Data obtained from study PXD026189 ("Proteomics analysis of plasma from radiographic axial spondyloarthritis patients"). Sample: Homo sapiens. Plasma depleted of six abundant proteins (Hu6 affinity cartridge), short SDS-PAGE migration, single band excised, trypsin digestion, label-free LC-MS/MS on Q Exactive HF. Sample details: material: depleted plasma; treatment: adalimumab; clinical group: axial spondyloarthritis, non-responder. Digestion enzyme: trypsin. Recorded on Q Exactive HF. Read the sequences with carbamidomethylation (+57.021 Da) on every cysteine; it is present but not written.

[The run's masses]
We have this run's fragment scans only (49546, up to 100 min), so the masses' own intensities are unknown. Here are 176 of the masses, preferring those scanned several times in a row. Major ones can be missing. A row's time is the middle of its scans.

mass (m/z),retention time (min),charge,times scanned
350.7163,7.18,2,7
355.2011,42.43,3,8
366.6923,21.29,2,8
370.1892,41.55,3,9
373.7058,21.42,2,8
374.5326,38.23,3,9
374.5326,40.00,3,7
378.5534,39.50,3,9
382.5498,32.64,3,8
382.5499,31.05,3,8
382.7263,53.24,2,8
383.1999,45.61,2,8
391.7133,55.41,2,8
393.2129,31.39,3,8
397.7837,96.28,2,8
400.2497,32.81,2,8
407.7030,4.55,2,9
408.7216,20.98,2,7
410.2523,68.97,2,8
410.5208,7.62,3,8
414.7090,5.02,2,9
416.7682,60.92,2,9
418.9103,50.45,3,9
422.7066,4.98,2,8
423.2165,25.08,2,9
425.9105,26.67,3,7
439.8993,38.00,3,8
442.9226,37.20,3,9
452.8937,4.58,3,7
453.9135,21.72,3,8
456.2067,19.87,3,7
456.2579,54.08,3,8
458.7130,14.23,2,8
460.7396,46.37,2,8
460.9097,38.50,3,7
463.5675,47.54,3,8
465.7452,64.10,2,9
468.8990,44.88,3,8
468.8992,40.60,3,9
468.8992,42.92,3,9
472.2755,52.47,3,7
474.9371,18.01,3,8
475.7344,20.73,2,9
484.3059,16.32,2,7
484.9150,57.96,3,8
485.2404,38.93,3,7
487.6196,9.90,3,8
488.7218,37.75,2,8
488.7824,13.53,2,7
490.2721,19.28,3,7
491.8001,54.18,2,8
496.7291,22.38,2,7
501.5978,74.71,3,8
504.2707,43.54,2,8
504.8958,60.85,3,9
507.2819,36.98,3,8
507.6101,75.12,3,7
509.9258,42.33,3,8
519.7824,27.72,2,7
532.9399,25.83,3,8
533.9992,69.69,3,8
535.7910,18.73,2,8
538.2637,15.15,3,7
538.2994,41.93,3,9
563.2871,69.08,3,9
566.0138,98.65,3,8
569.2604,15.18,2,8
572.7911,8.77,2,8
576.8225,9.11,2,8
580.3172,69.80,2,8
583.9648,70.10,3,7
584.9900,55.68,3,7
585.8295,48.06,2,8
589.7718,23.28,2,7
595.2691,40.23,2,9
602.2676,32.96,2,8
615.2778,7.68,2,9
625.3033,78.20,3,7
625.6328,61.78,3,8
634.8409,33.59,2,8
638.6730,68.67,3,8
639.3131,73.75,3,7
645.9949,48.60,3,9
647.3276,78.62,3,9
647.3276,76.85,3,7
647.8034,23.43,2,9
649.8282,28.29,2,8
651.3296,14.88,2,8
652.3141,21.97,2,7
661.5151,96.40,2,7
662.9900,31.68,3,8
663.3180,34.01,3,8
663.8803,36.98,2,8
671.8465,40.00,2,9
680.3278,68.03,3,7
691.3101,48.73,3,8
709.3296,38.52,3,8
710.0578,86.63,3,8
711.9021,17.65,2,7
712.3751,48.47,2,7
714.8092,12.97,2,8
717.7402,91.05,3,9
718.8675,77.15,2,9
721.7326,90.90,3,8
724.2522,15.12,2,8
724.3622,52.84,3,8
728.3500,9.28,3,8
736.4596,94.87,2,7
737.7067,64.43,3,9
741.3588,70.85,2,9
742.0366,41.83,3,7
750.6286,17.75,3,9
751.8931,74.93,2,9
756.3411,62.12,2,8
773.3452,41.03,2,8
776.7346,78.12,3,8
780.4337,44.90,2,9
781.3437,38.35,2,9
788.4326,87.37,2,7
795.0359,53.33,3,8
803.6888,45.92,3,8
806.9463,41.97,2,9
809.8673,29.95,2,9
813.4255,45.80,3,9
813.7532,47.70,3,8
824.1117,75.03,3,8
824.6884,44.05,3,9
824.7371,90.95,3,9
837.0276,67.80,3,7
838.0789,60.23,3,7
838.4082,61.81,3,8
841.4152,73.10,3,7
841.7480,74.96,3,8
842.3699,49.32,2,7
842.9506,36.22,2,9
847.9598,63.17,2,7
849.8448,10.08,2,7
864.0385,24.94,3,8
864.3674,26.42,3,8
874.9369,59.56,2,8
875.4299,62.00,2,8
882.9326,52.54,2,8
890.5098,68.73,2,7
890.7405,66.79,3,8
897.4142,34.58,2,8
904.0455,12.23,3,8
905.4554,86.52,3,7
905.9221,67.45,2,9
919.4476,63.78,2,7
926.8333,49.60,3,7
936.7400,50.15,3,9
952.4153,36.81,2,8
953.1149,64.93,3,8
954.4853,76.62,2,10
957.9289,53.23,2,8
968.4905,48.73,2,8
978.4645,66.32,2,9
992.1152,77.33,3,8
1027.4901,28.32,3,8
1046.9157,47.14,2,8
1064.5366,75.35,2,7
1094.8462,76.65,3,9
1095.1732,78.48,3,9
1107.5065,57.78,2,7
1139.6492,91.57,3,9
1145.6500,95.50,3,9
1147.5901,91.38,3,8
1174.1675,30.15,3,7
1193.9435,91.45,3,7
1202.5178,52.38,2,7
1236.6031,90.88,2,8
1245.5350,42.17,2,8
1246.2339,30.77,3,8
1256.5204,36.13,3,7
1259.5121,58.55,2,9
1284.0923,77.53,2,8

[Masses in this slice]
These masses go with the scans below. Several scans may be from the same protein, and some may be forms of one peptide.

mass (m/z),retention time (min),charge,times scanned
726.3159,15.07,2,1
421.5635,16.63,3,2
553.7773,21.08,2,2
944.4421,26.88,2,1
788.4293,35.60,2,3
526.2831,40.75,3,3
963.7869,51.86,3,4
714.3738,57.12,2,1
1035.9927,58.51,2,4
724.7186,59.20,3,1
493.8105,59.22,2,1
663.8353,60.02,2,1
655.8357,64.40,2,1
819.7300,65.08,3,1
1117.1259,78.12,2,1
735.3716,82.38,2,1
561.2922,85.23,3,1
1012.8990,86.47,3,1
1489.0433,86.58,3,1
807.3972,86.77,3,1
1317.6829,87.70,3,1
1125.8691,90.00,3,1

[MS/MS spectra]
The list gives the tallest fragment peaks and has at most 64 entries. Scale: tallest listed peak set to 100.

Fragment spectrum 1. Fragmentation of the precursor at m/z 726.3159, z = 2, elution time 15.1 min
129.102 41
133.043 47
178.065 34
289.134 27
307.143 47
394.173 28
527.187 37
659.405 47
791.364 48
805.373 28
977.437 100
Sequences that fit:
- DACKGDSGGPLSCK, 90%
Ion assignments: 129.102 (y1-H2O+); 133.043 (Imm-C(cam)); 289.134 (y2-H2O+); 307.143 (y2+); 394.173 (y3+); 805.373 (y8+); 977.437 (y10+)

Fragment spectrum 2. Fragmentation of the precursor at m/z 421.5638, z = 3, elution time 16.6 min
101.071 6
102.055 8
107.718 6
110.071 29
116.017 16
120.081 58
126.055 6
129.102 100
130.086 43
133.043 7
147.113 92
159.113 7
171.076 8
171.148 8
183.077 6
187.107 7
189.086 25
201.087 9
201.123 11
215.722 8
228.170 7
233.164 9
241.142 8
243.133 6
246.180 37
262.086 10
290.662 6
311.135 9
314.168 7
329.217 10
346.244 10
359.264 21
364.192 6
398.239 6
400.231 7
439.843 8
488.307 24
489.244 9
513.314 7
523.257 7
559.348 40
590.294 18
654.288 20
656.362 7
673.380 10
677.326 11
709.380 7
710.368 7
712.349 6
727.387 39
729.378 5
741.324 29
Sequences that fit:
- KVTCTNAELVK, 99%
Ion assignments: 102.055 (Imm-E); 129.102 (y1-H2O+); 130.086 (y1-NH3+); 133.043 (Imm-C(cam)); 147.113 (y1+); 228.170 (b2+); 246.180 (y2+); 314.168 (AEL internal); 329.217 (b3+); 359.264 (y3+); 488.307 (y4+); 489.244 (b4+); 559.348 (y5+); 590.294 (b5+); 656.362 (y6-NH3+); 673.380 (y6+)

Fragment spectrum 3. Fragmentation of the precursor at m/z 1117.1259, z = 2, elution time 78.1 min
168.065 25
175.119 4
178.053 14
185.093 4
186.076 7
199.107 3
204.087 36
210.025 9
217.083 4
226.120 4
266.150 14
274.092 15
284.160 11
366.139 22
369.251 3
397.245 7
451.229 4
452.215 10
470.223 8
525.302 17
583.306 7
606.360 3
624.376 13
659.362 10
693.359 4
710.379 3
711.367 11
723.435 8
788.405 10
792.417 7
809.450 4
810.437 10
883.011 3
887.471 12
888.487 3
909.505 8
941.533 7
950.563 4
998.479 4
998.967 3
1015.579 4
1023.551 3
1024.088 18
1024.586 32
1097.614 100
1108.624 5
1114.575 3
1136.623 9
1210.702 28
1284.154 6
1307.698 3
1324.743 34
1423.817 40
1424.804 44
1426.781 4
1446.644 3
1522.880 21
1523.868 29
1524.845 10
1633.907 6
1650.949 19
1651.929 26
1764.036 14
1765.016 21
Sequences that fit:
- GQ[Deamidated]PSVLQVVNLPIVERPVCK, 90%
Ion assignments: 185.093 (PS internal); 266.150 (PSV-H2O internal); 284.160 (PSV internal); 397.245 (PSVL internal); 452.215 (b5-H2O+); 470.223 (b5+); 525.302 (PSVLQ internal); 583.306 (b6+); 624.376 (PSVLQV internal); 659.362 (y5+); 693.359 (b7-H2O+); 711.367 (b7+); 788.405 (y6+); 792.417 (b8-H2O+); 810.437 (b8+); 887.471 (y7+); 909.505 (b9+); 1015.579 (y18-NH3++); 1023.551 (b10+); 1024.088 (y18++); 1024.586 (y18++ iso1); 1097.614 (y9+); 1108.624 (p-NH3++); 1136.623 (b11+); 1210.702 (y10+); 1307.698 (y11-NH3+); 1324.743 (y11+); 1423.817 (y12+); 1522.880 (y13+); 1633.907 (y14-NH3+); 1650.949 (y14+); 1764.036 (y15+)

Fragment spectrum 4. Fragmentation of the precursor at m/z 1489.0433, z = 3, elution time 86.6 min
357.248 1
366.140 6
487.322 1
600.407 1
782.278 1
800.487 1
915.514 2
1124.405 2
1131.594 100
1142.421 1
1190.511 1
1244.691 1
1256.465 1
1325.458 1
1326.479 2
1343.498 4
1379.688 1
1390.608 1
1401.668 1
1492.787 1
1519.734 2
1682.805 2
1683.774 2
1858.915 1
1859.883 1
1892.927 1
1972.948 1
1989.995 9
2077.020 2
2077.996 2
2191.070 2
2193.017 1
Sequences that fit: no confident match

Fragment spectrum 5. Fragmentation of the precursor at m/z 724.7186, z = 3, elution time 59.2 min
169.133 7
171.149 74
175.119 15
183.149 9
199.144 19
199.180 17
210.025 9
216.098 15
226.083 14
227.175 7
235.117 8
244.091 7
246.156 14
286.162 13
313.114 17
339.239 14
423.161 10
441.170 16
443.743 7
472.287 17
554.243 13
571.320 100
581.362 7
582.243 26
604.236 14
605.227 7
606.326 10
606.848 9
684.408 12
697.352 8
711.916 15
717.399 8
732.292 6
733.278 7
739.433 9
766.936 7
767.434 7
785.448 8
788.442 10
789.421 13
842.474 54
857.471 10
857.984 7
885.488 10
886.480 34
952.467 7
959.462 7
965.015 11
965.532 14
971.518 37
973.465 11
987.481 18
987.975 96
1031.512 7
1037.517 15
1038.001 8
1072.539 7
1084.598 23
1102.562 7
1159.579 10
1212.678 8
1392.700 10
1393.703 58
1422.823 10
Sequences that fit:
- ENSQYQPIKLQ[Deamidated]GTLPVEAR, 99%
Ion assignments: 175.119 (y1+); 216.098 (a2+); 226.083 (b2-H2O+); 244.091 (b2+); 246.156 (y2+); 286.162 (y5++); 313.114 (b3-H2O+); 339.239 (PIK internal); 441.170 (b4-H2O+); 571.320 (y5+); 581.362 (PIKLQ[Deamidated] internal); 604.236 (b5-H2O+); 605.227 (b5-NH3+); 606.848 (y11++); 684.408 (y6+); 711.916 (y13++); 732.292 (b6-H2O+); 733.278 (b6-NH3+); 766.936 (y14-H2O++); 767.434 (y7-H2O+); 785.448 (y7+); 842.474 (y8+); 857.471 (y15++); 965.015 (y17++); 971.518 (y9+); 1084.598 (y10+); 1212.678 (y11+); 1422.823 (y13+)

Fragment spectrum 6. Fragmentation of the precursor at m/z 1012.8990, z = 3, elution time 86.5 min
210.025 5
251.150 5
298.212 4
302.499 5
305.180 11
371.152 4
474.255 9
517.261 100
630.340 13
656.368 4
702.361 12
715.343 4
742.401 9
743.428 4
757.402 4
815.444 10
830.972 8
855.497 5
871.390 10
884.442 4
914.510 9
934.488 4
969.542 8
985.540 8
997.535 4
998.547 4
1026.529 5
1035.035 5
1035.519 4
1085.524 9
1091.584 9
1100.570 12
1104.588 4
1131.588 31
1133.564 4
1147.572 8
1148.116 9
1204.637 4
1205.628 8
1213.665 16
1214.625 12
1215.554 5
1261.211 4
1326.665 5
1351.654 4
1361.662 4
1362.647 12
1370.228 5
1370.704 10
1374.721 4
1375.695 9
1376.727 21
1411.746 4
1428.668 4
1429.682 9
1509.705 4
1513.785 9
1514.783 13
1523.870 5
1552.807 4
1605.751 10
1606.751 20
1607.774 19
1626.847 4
Sequences that fit:
- AIISNKDILATNGVIHYIDELLIPDSAK, 90%
Ion assignments: 251.150 (IH internal); 298.212 (b3+); 305.180 (y3+); 371.152 (PDSA internal); 517.261 (y5+); 630.340 (y6+); 656.368 (b13++); 742.401 (b7+); 743.428 (y7+); 757.402 (y13++); 830.972 (b16++); 855.497 (b8+); 985.540 (y9+); 1026.529 (y19-NH3++); 1035.035 (y19++); 1091.584 (y20++); 1100.570 (y10+); 1148.116 (y21++); 1205.628 (y22++); 1213.665 (y11+); 1370.228 (y25++); 1376.727 (y12+); 1513.785 (y13+); 1514.783 (y13+ iso1); 1523.870 (b15+); 1626.847 (y14+)

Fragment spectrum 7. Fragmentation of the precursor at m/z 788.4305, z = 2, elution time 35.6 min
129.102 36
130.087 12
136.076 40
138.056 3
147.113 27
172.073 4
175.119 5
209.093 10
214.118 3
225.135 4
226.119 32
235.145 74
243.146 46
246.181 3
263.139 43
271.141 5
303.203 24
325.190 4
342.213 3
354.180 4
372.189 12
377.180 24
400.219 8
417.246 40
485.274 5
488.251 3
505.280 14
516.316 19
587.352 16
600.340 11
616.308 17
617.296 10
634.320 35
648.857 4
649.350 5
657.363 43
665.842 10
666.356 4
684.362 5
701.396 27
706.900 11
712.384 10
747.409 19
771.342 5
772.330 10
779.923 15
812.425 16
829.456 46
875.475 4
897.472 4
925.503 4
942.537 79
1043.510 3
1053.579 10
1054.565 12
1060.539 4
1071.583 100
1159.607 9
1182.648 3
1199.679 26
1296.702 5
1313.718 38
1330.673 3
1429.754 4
Sequences that fit:
- YVNKEIQNAVNGVK, 99%
Ion assignments: 129.102 (y1-H2O+); 130.087 (y1-NH3+); 136.076 (Imm-Y); 147.113 (y1+); 172.073 (NG internal); 214.118 (VN internal); 235.145 (a2+); 243.146 (NK internal); 246.181 (y2+); 263.139 (b2+); 271.141 (VNG internal); 303.203 (y3+); 342.213 (VNK internal); 354.180 (NKE-H2O internal); 372.189 (NKE internal); 377.180 (b3+); 400.219 (y4-NH3+); 417.246 (y4+); 485.274 (NKEI internal); 488.251 (b4-NH3+); 505.280 (b4+); 516.316 (y5+); 587.352 (y6+); 600.340 (y11++); 616.308 (b5-H2O+); 617.296 (b5-NH3+); 634.320 (b5+); 648.857 (y12-NH3++); 657.363 (y12++); 665.842 (b12++); 684.362 (y7-NH3+); 701.396 (y7+); 706.900 (y13++); 747.409 (b6+); 779.923 (p-NH3++); 812.425 (y8-NH3+); 829.456 (y8+); 875.475 (b7+); 925.503 (y9-NH3+); 942.537 (y9+); 1043.510 (b9-NH3+); 1053.579 (y10-H2O+); 1054.565 (y10-NH3+); 1060.539 (b9+); 1071.583 (y10+); 1159.607 (b10+); 1182.648 (y11-NH3+); 1199.679 (y11+); 1296.702 (y12-NH3+); 1313.718 (y12+); 1330.673 (b12+); 1429.754 (b13+)

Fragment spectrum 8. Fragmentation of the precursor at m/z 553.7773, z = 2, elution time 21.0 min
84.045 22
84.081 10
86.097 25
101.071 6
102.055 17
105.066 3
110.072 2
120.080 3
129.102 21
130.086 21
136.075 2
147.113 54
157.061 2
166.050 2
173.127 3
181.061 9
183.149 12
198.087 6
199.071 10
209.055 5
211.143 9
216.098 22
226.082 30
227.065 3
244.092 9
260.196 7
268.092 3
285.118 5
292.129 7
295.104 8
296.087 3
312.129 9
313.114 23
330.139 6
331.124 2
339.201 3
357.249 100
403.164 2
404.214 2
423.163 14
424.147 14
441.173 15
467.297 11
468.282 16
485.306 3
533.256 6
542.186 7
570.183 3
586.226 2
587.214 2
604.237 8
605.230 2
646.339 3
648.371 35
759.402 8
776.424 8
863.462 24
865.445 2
Sequences that fit:
- ENSQYQPIK, 99%
Ion assignments: 84.045 (Imm-E-H2O); 84.081 (Imm-K-NH3); 86.097 (Imm-L/I); 101.071 (Imm-Q); 102.055 (a1+); 129.102 (y1-H2O+); 130.086 (y1-NH3+); 136.075 (Imm-Y); 147.113 (y1+); 183.149 (PI-CO internal); 211.143 (PI internal); 216.098 (a2+); 226.082 (b2-H2O+); 227.065 (b2-NH3+); 244.092 (b2+); 260.196 (y2+); 292.129 (QY internal); 312.129 (NSQ-H2O internal); 313.114 (b3-H2O+); 330.139 (NSQ internal); 331.124 (b3+); 339.201 (QPI internal); 357.249 (y3+); 441.173 (b4-H2O+); 467.297 (y4-H2O+); 468.282 (y4-NH3+); 485.306 (y4+); 604.237 (b5-H2O+); 648.371 (y5+); 759.402 (y6-NH3+); 776.424 (y6+); 863.462 (y7+)

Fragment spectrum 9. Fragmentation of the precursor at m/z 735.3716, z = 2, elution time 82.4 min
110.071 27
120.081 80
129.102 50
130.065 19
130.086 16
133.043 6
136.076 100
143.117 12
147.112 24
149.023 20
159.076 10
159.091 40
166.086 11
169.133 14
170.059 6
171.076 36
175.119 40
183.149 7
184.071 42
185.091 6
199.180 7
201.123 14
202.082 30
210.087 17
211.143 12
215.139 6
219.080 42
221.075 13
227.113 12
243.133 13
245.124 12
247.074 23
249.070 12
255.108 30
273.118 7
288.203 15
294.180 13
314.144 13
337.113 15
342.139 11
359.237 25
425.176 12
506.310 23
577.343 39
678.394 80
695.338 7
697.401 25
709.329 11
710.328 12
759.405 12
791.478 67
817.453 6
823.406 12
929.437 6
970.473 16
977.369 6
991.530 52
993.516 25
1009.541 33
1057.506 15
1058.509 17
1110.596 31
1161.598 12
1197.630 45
Sequences that fit:
- GGSASTW[Dioxidation]LTAFALR, 90%
Ion assignments: 120.081 (Imm-F); 159.076 (SA internal); 159.091 (Imm-W); 175.119 (y1+); 184.071 (b3-H2O+); 202.082 (b3+); 215.139 (LT internal); 245.124 (a4+); 255.108 (b4-H2O+); 273.118 (b4+); 288.203 (y2+); 342.139 (b5-H2O+); 359.237 (y3+); 506.310 (y4+); 577.343 (y5+); 678.394 (y6+); 791.478 (y7+); 991.530 (y8-H2O+); 1009.541 (y8+); 1110.596 (y9+); 1197.630 (y10+)

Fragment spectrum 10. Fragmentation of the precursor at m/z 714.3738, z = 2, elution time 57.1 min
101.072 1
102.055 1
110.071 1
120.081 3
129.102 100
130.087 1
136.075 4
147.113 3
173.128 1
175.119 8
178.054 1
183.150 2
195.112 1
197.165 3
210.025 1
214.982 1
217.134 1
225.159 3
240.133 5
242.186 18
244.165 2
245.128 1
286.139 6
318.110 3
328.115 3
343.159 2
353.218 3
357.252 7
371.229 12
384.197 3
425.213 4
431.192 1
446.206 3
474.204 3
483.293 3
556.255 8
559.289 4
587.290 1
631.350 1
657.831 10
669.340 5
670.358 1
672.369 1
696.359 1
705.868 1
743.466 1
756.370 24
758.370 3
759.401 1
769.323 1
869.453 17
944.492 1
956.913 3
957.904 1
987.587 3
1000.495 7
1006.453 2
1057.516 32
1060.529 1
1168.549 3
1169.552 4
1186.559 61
Sequences that fit:
- LKEGMLSIMSYR, 99%
Ion assignments: 102.055 (Imm-E); 136.075 (Imm-Y); 175.119 (y1+); 225.159 (b2-NH3+); 242.186 (b2+); 318.110 (EGM internal); 353.218 (b3-H2O+); 371.229 (b3+); 425.213 (y3+); 446.206 (KEGM internal); 556.255 (y4+); 559.289 (b5+); 657.831 (y11++); 669.340 (y5+); 672.369 (b6+); 756.370 (y6+); 759.401 (b7+); 869.453 (y7+); 1000.495 (y8+); 1057.516 (y9+); 1168.549 (y10-H2O+); 1169.552 (y10-H2O+ iso1); 1186.559 (y10+)

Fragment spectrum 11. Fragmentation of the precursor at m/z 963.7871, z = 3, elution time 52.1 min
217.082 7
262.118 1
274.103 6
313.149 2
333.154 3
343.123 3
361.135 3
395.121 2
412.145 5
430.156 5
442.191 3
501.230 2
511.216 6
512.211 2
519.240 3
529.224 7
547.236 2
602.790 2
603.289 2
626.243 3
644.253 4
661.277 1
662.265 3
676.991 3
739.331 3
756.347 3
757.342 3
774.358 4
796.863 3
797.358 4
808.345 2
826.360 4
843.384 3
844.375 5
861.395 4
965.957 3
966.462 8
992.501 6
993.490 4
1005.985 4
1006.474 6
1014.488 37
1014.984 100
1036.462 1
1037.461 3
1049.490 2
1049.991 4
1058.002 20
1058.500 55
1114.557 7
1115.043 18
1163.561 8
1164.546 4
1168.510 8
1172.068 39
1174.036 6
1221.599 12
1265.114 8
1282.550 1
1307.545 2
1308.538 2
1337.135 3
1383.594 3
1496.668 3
Sequences that fit:
- SEGSSVNLSPPLEQCVPDRGQ[Deamidated]QYQGR, 30%
- SEGSSVNLSPPLEQCVPDRGQQYQ[Deamidated]GR, 30%
- SEGSSVNLSPPLEQCVPDRGQQ[Deamidated]YQGR, 25%
Ion assignments (first sequence): 217.082 (b2+); 274.103 (b3+); 343.123 (b4-H2O+); 361.135 (b4+); 430.156 (b5-H2O+); 519.240 (a6+); 529.224 (b6-H2O+); 547.236 (b6+); 603.289 (y10++); 644.253 (b7-NH3+); 661.277 (b7+); 756.347 (b8-H2O+); 757.342 (b8-NH3+); 774.358 (b8+); 796.863 (y13++); 797.358 (y13++ iso1); 843.384 (b9-H2O+); 844.375 (b9-NH3+); 861.395 (b9+); 966.462 (y16++); 993.490 (y8+); 1005.985 (y17-H2O++); 1006.474 (y17-NH3++); 1014.984 (y17++); 1049.490 (y18-H2O++); 1049.991 (y18-NH3++); 1058.500 (y18++); 1115.043 (y19++); 1163.561 (y20-NH3++); 1172.068 (y20++); 1221.599 (y21++); 1265.114 (y22++); 1337.135 (y24++)

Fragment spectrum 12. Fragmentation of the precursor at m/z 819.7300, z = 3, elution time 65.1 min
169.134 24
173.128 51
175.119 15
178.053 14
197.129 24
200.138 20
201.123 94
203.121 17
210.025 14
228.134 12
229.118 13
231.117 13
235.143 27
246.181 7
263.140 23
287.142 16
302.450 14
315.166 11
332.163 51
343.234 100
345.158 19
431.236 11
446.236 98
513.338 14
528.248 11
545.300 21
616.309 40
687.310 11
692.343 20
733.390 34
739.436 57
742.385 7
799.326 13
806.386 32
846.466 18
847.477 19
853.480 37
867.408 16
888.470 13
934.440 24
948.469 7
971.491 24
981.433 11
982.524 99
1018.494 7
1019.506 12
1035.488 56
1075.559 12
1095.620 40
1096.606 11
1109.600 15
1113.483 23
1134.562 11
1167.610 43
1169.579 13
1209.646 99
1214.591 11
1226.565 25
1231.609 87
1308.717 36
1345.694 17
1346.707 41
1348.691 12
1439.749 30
Sequences that fit:
- FSDASYQSINIPVTQNM[Oxidation]VPSSR, 99%
Ion assignments: 175.119 (y1+); 315.166 (SIN internal); 446.236 (y4+); 545.300 (y5+); 616.309 (y11++); 687.310 (PVTQNM[Oxidation] internal); 692.343 (y6+); 742.385 (y7-CH4SO+); 799.326 (b7+); 806.386 (y7+); 934.440 (y8+); 971.491 (y9-CH4SO+); 981.433 (b9-H2O+); 1035.488 (y9+); 1113.483 (b10+); 1134.562 (y10+); 1167.610 (y11-CH4SO+); 1214.591 (y11-NH3+); 1226.565 (b11+); 1231.609 (y11+)

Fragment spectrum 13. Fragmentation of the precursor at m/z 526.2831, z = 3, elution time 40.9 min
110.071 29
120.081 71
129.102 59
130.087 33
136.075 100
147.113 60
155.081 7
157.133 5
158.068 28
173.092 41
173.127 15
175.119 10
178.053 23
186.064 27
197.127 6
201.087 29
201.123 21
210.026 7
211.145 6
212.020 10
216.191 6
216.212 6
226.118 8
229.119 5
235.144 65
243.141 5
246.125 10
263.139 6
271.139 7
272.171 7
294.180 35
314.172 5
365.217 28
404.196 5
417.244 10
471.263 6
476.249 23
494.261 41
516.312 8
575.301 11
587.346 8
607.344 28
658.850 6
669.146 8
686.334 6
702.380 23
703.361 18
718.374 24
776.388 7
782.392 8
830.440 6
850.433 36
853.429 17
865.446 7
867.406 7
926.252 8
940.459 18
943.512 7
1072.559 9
Against scan 7, this peptide measures about 0.98 Da heavier. Shared peaks include scan 7's b2+, y1+, y4+, y5+ and y6+. Moved by the same mass: that scan's y7+ to 702.380, y8+ to 830.440, y9+ to 943.512, y10+ to 1072.559.
Sequences that fit:
- YVNKEIQN[Deamidated]AVNGVK, 95%
- YVNKEIQ[Deamidated]NAVNGVK, 5%
Ion assignments (first sequence): 129.102 (y1-H2O+); 130.087 (y1-NH3+); 136.075 (Imm-Y); 147.113 (y1+); 235.144 (a2+); 263.139 (b2+); 271.139 (VNG internal); 294.180 (y6++); 417.244 (y4+); 516.312 (y5+); 587.346 (y6+); 702.380 (y7+); 830.440 (y8+); 943.512 (y9+); 1072.559 (y10+)

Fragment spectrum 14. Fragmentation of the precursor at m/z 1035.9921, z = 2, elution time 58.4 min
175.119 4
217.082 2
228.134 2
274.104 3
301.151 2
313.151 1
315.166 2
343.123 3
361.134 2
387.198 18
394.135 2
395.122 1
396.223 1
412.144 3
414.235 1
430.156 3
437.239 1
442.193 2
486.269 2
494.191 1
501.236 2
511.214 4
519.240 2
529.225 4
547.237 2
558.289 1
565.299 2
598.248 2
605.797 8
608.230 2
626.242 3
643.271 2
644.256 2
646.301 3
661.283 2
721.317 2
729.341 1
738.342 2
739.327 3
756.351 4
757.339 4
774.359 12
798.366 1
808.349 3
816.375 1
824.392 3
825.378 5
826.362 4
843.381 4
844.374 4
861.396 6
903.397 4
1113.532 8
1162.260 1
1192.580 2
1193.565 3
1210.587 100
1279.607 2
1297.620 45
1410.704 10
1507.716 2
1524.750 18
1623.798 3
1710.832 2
Sequences that fit:
- SEGSSVNLSPPLEQCVPDR, 99%
Ion assignments: 175.119 (y1+); 217.082 (b2+); 228.134 (NL internal); 274.104 (b3+); 301.151 (SVN internal); 315.166 (NLS internal); 343.123 (b4-H2O+); 361.134 (b4+); 387.198 (y3+); 414.235 (SVNL internal); 430.156 (b5-H2O+); 437.239 (PPLE internal); 486.269 (y4+); 519.240 (a6+); 529.225 (b6-H2O+); 547.237 (b6+); 565.299 (PPLEQ internal); 605.797 (y10++); 643.271 (b7-H2O+); 644.256 (b7-NH3+); 646.301 (y5+); 661.283 (b7+); 756.351 (b8-H2O+); 757.339 (b8-NH3+); 774.359 (b8+); 843.381 (b9-H2O+); 844.374 (b9-NH3+); 861.396 (b9+); 903.397 (y7+); 1113.532 (y9+); 1192.580 (y10-H2O+); 1193.565 (y10-NH3+); 1210.587 (y10+); 1279.607 (b13-H2O+); 1297.620 (b13+); 1410.704 (y12+); 1507.716 (y13-NH3+); 1524.750 (y13+); 1623.798 (y14+); 1710.832 (y15+)

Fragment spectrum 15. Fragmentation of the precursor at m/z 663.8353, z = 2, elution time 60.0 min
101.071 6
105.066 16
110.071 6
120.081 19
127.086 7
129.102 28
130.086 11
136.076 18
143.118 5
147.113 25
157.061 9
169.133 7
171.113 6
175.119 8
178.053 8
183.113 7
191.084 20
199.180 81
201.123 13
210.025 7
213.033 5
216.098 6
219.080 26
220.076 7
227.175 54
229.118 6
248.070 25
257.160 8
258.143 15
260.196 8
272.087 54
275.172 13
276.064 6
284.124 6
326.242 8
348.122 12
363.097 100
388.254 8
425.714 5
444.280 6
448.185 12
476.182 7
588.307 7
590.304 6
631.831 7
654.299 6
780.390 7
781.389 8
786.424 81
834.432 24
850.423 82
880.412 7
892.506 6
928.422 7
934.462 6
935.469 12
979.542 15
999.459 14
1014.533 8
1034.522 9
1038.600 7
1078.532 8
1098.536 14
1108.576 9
Sequences that fit:
- M[Oxidation]AESGYDIALLK, 90%
Ion assignments: 129.102 (y1-H2O+); 130.086 (y1-NH3+); 136.076 (Imm-Y); 147.113 (y1+); 191.084 (a2+); 219.080 (b2+); 260.196 (y2+); 284.124 (b3-CH4SO+); 348.122 (b3+); 631.831 (p-CH4SO++); 892.506 (y8+); 979.542 (y9+); 1108.576 (y10+)

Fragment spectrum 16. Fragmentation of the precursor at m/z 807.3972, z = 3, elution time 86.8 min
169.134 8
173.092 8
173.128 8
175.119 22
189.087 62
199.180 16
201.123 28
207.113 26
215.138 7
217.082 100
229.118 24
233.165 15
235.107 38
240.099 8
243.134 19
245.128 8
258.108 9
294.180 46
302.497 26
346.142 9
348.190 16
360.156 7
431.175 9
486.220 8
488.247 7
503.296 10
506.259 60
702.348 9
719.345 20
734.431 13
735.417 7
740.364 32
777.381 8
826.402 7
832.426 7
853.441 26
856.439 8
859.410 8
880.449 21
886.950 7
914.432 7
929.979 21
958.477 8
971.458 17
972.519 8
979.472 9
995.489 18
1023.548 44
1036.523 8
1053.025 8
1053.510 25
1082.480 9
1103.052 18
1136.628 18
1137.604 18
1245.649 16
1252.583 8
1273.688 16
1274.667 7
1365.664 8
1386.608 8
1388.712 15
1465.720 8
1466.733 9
Sequences that fit:
- SEVDMVEEIDHIGIISFPDFK, 99%
Ion assignments: 173.128 (IS-CO internal); 189.087 (a2+); 201.123 (IS internal); 207.113 (SF-CO internal); 215.138 (EI-CO internal); 217.082 (b2+); 229.118 (EV internal); 235.107 (SF internal); 243.134 (EI internal); 245.128 (FP internal); 294.180 (y2+); 346.142 (VDM internal); 348.190 (ISF internal); 360.156 (MVE internal); 431.175 (b4+); 488.247 (y4-H2O+); 506.259 (y4+); 702.348 (y18+++); 740.364 (y6+); 853.441 (y7+); 880.449 (y15++); 929.979 (y16++); 995.489 (y17++); 1023.548 (y9+); 1136.628 (y10+); 1273.688 (y11+); 1388.712 (y12+)

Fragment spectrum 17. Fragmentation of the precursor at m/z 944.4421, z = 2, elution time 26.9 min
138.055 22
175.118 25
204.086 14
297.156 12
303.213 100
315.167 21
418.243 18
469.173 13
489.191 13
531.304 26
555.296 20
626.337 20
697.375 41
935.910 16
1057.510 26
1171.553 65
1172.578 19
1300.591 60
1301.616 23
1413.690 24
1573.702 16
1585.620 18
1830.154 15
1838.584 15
Sequences that fit:
- NSLCIENSCIAAHDKR, 99%
Ion assignments: 175.118 (y1+); 297.156 (b3-H2O+); 303.213 (y2+); 315.167 (b3+); 418.243 (y3+); 555.296 (y4+); 626.337 (y5+); 697.375 (y6+); 1057.510 (y9+); 1171.553 (y10+); 1300.591 (y11+); 1413.690 (y12+); 1573.702 (y13+)

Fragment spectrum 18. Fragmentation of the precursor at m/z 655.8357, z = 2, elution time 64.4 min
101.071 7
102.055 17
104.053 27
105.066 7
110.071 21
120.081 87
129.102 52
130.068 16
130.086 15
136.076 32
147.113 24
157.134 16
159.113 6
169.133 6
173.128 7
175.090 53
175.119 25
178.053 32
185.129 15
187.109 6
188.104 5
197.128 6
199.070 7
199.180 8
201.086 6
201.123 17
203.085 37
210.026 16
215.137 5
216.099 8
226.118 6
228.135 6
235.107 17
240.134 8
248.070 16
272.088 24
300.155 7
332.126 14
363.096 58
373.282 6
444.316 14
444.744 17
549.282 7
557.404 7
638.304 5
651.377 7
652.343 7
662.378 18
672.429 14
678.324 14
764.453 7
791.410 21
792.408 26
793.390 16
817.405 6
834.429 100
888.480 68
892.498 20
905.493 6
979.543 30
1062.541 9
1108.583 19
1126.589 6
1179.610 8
Against scan 15, the neutral mass is about 16.00 Da lighter. The peaks in common include scan 15's y1+, y8+, y9+ and y10+. Shifted by that mass: that scan's b2+ to 203.085, b3+ to 332.126.
Sequences that fit:
- MAESGYDIALLK, 99%
Ion assignments: 102.055 (Imm-E); 104.053 (Imm-M); 129.102 (y1-H2O+); 130.086 (y1-NH3+); 136.076 (Imm-Y); 147.113 (y1+); 175.090 (a2+); 203.085 (b2+); 300.155 (DIA internal); 332.126 (b3+); 373.282 (y3+); 444.316 (y4+); 557.404 (y5+); 672.429 (y6+); 892.498 (y8+); 979.543 (y9+); 1108.583 (y10+); 1179.610 (y11+)

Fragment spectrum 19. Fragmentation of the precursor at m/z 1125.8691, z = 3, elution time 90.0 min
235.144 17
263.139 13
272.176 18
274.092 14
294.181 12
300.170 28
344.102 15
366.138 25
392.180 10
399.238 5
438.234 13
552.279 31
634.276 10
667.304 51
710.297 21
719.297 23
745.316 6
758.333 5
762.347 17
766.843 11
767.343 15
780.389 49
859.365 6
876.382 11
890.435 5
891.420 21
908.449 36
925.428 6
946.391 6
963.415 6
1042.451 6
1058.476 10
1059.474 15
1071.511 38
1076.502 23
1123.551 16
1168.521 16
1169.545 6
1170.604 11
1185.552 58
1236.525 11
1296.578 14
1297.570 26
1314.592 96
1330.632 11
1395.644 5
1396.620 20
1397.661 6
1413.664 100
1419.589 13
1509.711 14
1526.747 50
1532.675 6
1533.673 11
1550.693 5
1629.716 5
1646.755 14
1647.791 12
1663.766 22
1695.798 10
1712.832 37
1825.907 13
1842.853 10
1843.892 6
Sequences that fit:
- YVEQNQNSICNSLLWLVENYQLDNGSFK, 99%
Ion assignments: 235.144 (a2+); 263.139 (b2+); 272.176 (LW-CO internal); 294.181 (y2+); 300.170 (LW internal); 392.180 (b3+); 399.238 (WLV internal); 438.234 (y4+); 552.279 (y5+); 634.276 (b5+); 667.304 (y6+); 745.316 (b6-NH3+); 762.347 (b6+); 780.389 (y7+); 859.365 (b7-NH3+); 876.382 (b7+); 890.435 (y8-H2O+); 891.420 (y8-NH3+); 908.449 (y8+); 946.391 (b8-NH3+); 963.415 (b8+); 1059.474 (b9-NH3+); 1071.511 (y9+); 1076.502 (b9+); 1168.521 (y10-NH3+); 1185.552 (y10+); 1236.525 (b10+); 1296.578 (y11-H2O+); 1297.570 (y11-NH3+); 1314.592 (y11+); 1395.644 (y12-H2O+); 1396.620 (y12-NH3+); 1413.664 (y12+); 1419.589 (b12-H2O+); 1509.711 (y13-NH3+); 1526.747 (y13+); 1532.675 (b13-H2O+); 1533.673 (b13-NH3+); 1550.693 (b13+); 1646.755 (b14-NH3+); 1663.766 (b14+); 1695.798 (y14-NH3+); 1712.832 (y14+); 1825.907 (y15+)

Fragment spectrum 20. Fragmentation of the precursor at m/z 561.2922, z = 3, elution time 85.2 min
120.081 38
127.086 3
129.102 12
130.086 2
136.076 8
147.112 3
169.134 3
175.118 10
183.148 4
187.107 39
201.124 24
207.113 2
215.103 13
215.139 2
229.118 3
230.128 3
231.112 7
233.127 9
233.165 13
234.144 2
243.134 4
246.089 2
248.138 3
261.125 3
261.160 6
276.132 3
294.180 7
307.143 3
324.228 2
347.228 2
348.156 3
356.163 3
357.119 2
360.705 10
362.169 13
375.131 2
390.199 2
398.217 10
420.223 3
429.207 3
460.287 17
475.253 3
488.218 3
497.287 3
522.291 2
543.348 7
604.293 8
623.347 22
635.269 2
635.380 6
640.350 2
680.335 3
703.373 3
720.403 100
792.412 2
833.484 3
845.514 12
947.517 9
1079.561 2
Sequences that fit:
- DVFLEMNIPYSVVR, 99%
Ion assignments: 120.081 (Imm-F); 136.076 (Imm-Y); 175.118 (y1+); 187.107 (a2+); 215.103 (b2+); 215.139 (LE-CO internal); 233.165 (FL-CO internal); 243.134 (LE internal); 246.089 (MN internal); 261.160 (FL internal); 348.156 (PYS internal); 357.119 (EMN-H2O internal); 360.705 (y6++); 362.169 (b3+); 375.131 (EMN internal); 390.199 (FLE internal); 460.287 (y4+); 475.253 (b4+); 488.218 (LEMN internal); 604.293 (b5+); 623.347 (y5+); 703.373 (y6-NH3+); 720.403 (y6+); 833.484 (y7+); 947.517 (y8+)

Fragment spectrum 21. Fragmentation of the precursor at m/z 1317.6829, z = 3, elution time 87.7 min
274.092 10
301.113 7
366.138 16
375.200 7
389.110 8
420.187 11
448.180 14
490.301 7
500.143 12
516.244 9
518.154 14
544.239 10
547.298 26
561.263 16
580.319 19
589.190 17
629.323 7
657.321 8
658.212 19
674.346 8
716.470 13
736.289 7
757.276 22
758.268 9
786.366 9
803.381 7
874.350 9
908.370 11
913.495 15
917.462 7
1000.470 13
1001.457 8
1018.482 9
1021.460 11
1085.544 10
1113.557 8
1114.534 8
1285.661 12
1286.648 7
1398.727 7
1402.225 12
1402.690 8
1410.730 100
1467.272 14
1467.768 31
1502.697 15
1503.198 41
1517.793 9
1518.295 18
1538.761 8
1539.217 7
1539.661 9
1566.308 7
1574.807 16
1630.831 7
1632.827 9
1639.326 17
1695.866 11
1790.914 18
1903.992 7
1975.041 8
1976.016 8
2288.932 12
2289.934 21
Sequences that fit:
- ADNFLLENTLPAQSTFTLAISAYALSLGDKTHPQFR, 90%
Ion assignments: 301.113 (b3+); 375.200 (NFL internal); 420.187 (a4+); 448.180 (b4+); 544.239 (b5-NH3+); 547.298 (y4+); 561.263 (b5+); 657.321 (b6-NH3+); 674.346 (b6+); 786.366 (b7-NH3+); 803.381 (b7+); 913.495 (y7+); 1000.470 (b9-H2O+); 1001.457 (b9-NH3+); 1018.482 (b9+); 1085.544 (y9+); 1113.557 (b10-H2O+); 1114.534 (b10-NH3+); 1285.661 (y11+); 1398.727 (y12+); 1402.225 (y26-NH3++); 1410.730 (y26++); 1467.272 (y27++); 1467.768 (y27++ iso1); 1517.793 (y28++); 1518.295 (y28++ iso1); 1566.308 (y29-NH3++); 1574.807 (y29++); 1630.831 (y30-NH3++); 1632.827 (y14+); 1639.326 (y30++); 1695.866 (y31++); 1790.914 (y16+); 1903.992 (y17+); 1975.041 (y18+); 1976.016 (p++)

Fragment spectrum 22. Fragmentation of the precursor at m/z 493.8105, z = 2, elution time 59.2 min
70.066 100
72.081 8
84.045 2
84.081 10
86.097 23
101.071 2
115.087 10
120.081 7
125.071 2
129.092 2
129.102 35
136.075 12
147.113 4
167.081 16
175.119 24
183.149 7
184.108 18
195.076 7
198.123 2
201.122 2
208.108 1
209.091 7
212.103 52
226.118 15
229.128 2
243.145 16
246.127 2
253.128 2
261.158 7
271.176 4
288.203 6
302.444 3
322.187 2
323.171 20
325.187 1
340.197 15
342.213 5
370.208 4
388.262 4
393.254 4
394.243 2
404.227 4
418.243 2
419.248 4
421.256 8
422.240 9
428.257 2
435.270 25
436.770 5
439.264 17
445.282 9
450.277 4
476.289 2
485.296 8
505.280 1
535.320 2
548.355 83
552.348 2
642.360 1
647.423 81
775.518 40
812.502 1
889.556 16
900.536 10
Sequences that fit:
- KNPIVFIR, 65%
- KNPVIFIR, 35%
Ion assignments (first sequence): 70.066 (Imm-P); 72.081 (Imm-V); 84.081 (Imm-K-NH3); 86.097 (Imm-L/I); 120.081 (Imm-F); 175.119 (y1+); 184.108 (NP-CO internal); 212.103 (NP internal); 226.118 (b2-NH3+); 243.145 (b2+); 261.158 (FI internal); 271.176 (y2-NH3+); 288.203 (y2+); 322.187 (b3-H2O+); 323.171 (b3-NH3+); 325.187 (NPI internal); 340.197 (b3+); 418.243 (y3-NH3+); 435.270 (y3+); 485.296 (p-NH3++); 535.320 (b5-NH3+); 552.348 (b5+); 647.423 (y5+); 812.502 (b7+)

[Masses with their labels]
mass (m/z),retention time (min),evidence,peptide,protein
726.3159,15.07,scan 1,DACKGDSGGPLSCK,F11
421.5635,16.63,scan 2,KVTCTNAELVK,C5
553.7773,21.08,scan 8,ENSQYQPIK,C5
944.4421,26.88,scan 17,NSLCIENSCIAAHDKR,TGFBI
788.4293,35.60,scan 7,YVNKEIQNAVNGVK,CLU
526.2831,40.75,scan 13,YVNKEIQN[Deamidated]AVNGVK (site uncertain),CLU
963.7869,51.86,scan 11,SEGSSVNLSPPLEQCVPDRGQ[Deamidated]QYQGR (site uncertain),F2
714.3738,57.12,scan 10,LKEGMLSIMSYR,C5
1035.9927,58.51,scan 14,SEGSSVNLSPPLEQCVPDR,F2
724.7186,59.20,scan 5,ENSQYQPIKLQ[Deamidated]GTLPVEAR,C5
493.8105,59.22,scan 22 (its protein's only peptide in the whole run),KNPIVFIR (uncertain),"SLC1A7, if the peptide is right (rests on one peptide)"
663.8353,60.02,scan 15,M[Oxidation]AESGYDIALLK,F11
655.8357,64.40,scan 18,MAESGYDIALLK,F11
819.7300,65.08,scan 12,FSDASYQSINIPVTQNM[Oxidation]VPSSR,C5
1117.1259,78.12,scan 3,GQ[Deamidated]PSVLQVVNLPIVERPVCK,F2
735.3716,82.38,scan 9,GGSASTW[Dioxidation]LTAFALR,C5
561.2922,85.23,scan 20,DVFLEMNIPYSVVR,C5
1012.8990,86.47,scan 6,AIISNKDILATNGVIHYIDELLIPDSAK,TGFBI
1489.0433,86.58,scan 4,no label,-
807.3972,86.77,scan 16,SEVDMVEEIDHIGIISFPDFK,C5
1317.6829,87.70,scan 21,ADNFLLENTLPAQSTFTLAISAYALSLGDKTHPQFR,C5
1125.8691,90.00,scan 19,YVEQNQNSICNSLLWLVENYQLDNGSFK,C5

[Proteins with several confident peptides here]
- Scans 1, 15 and 18: 2 peptides of Coagulation factor XI (F11, P03951). These scans cover residues 474-485 and 569-582 of its 625 residues.
- Scans 2, 5, 8, 9, 10, 12, 16, 19, 20 and 21: 10 peptides of Complement C5 (C5, P01031). These scans cover residues 169-189, 518-539, 822-835, 1049-1060, 1071-1084, 1092-1138, 1171-1206 and 1603-1613 of its 1676 residues.
- Scans 3, 11 and 14: 3 peptides of Prothrombin (F2, P00734). These scans cover residues 199-224 and 518-537 of its 622 residues.
- Scans 6 and 17: 2 peptides of Transforming growth factor-beta-induced protein ig-h3 (TGFBI, Q15582). These scans cover residues 350-377 and 470-485 of its 683 residues.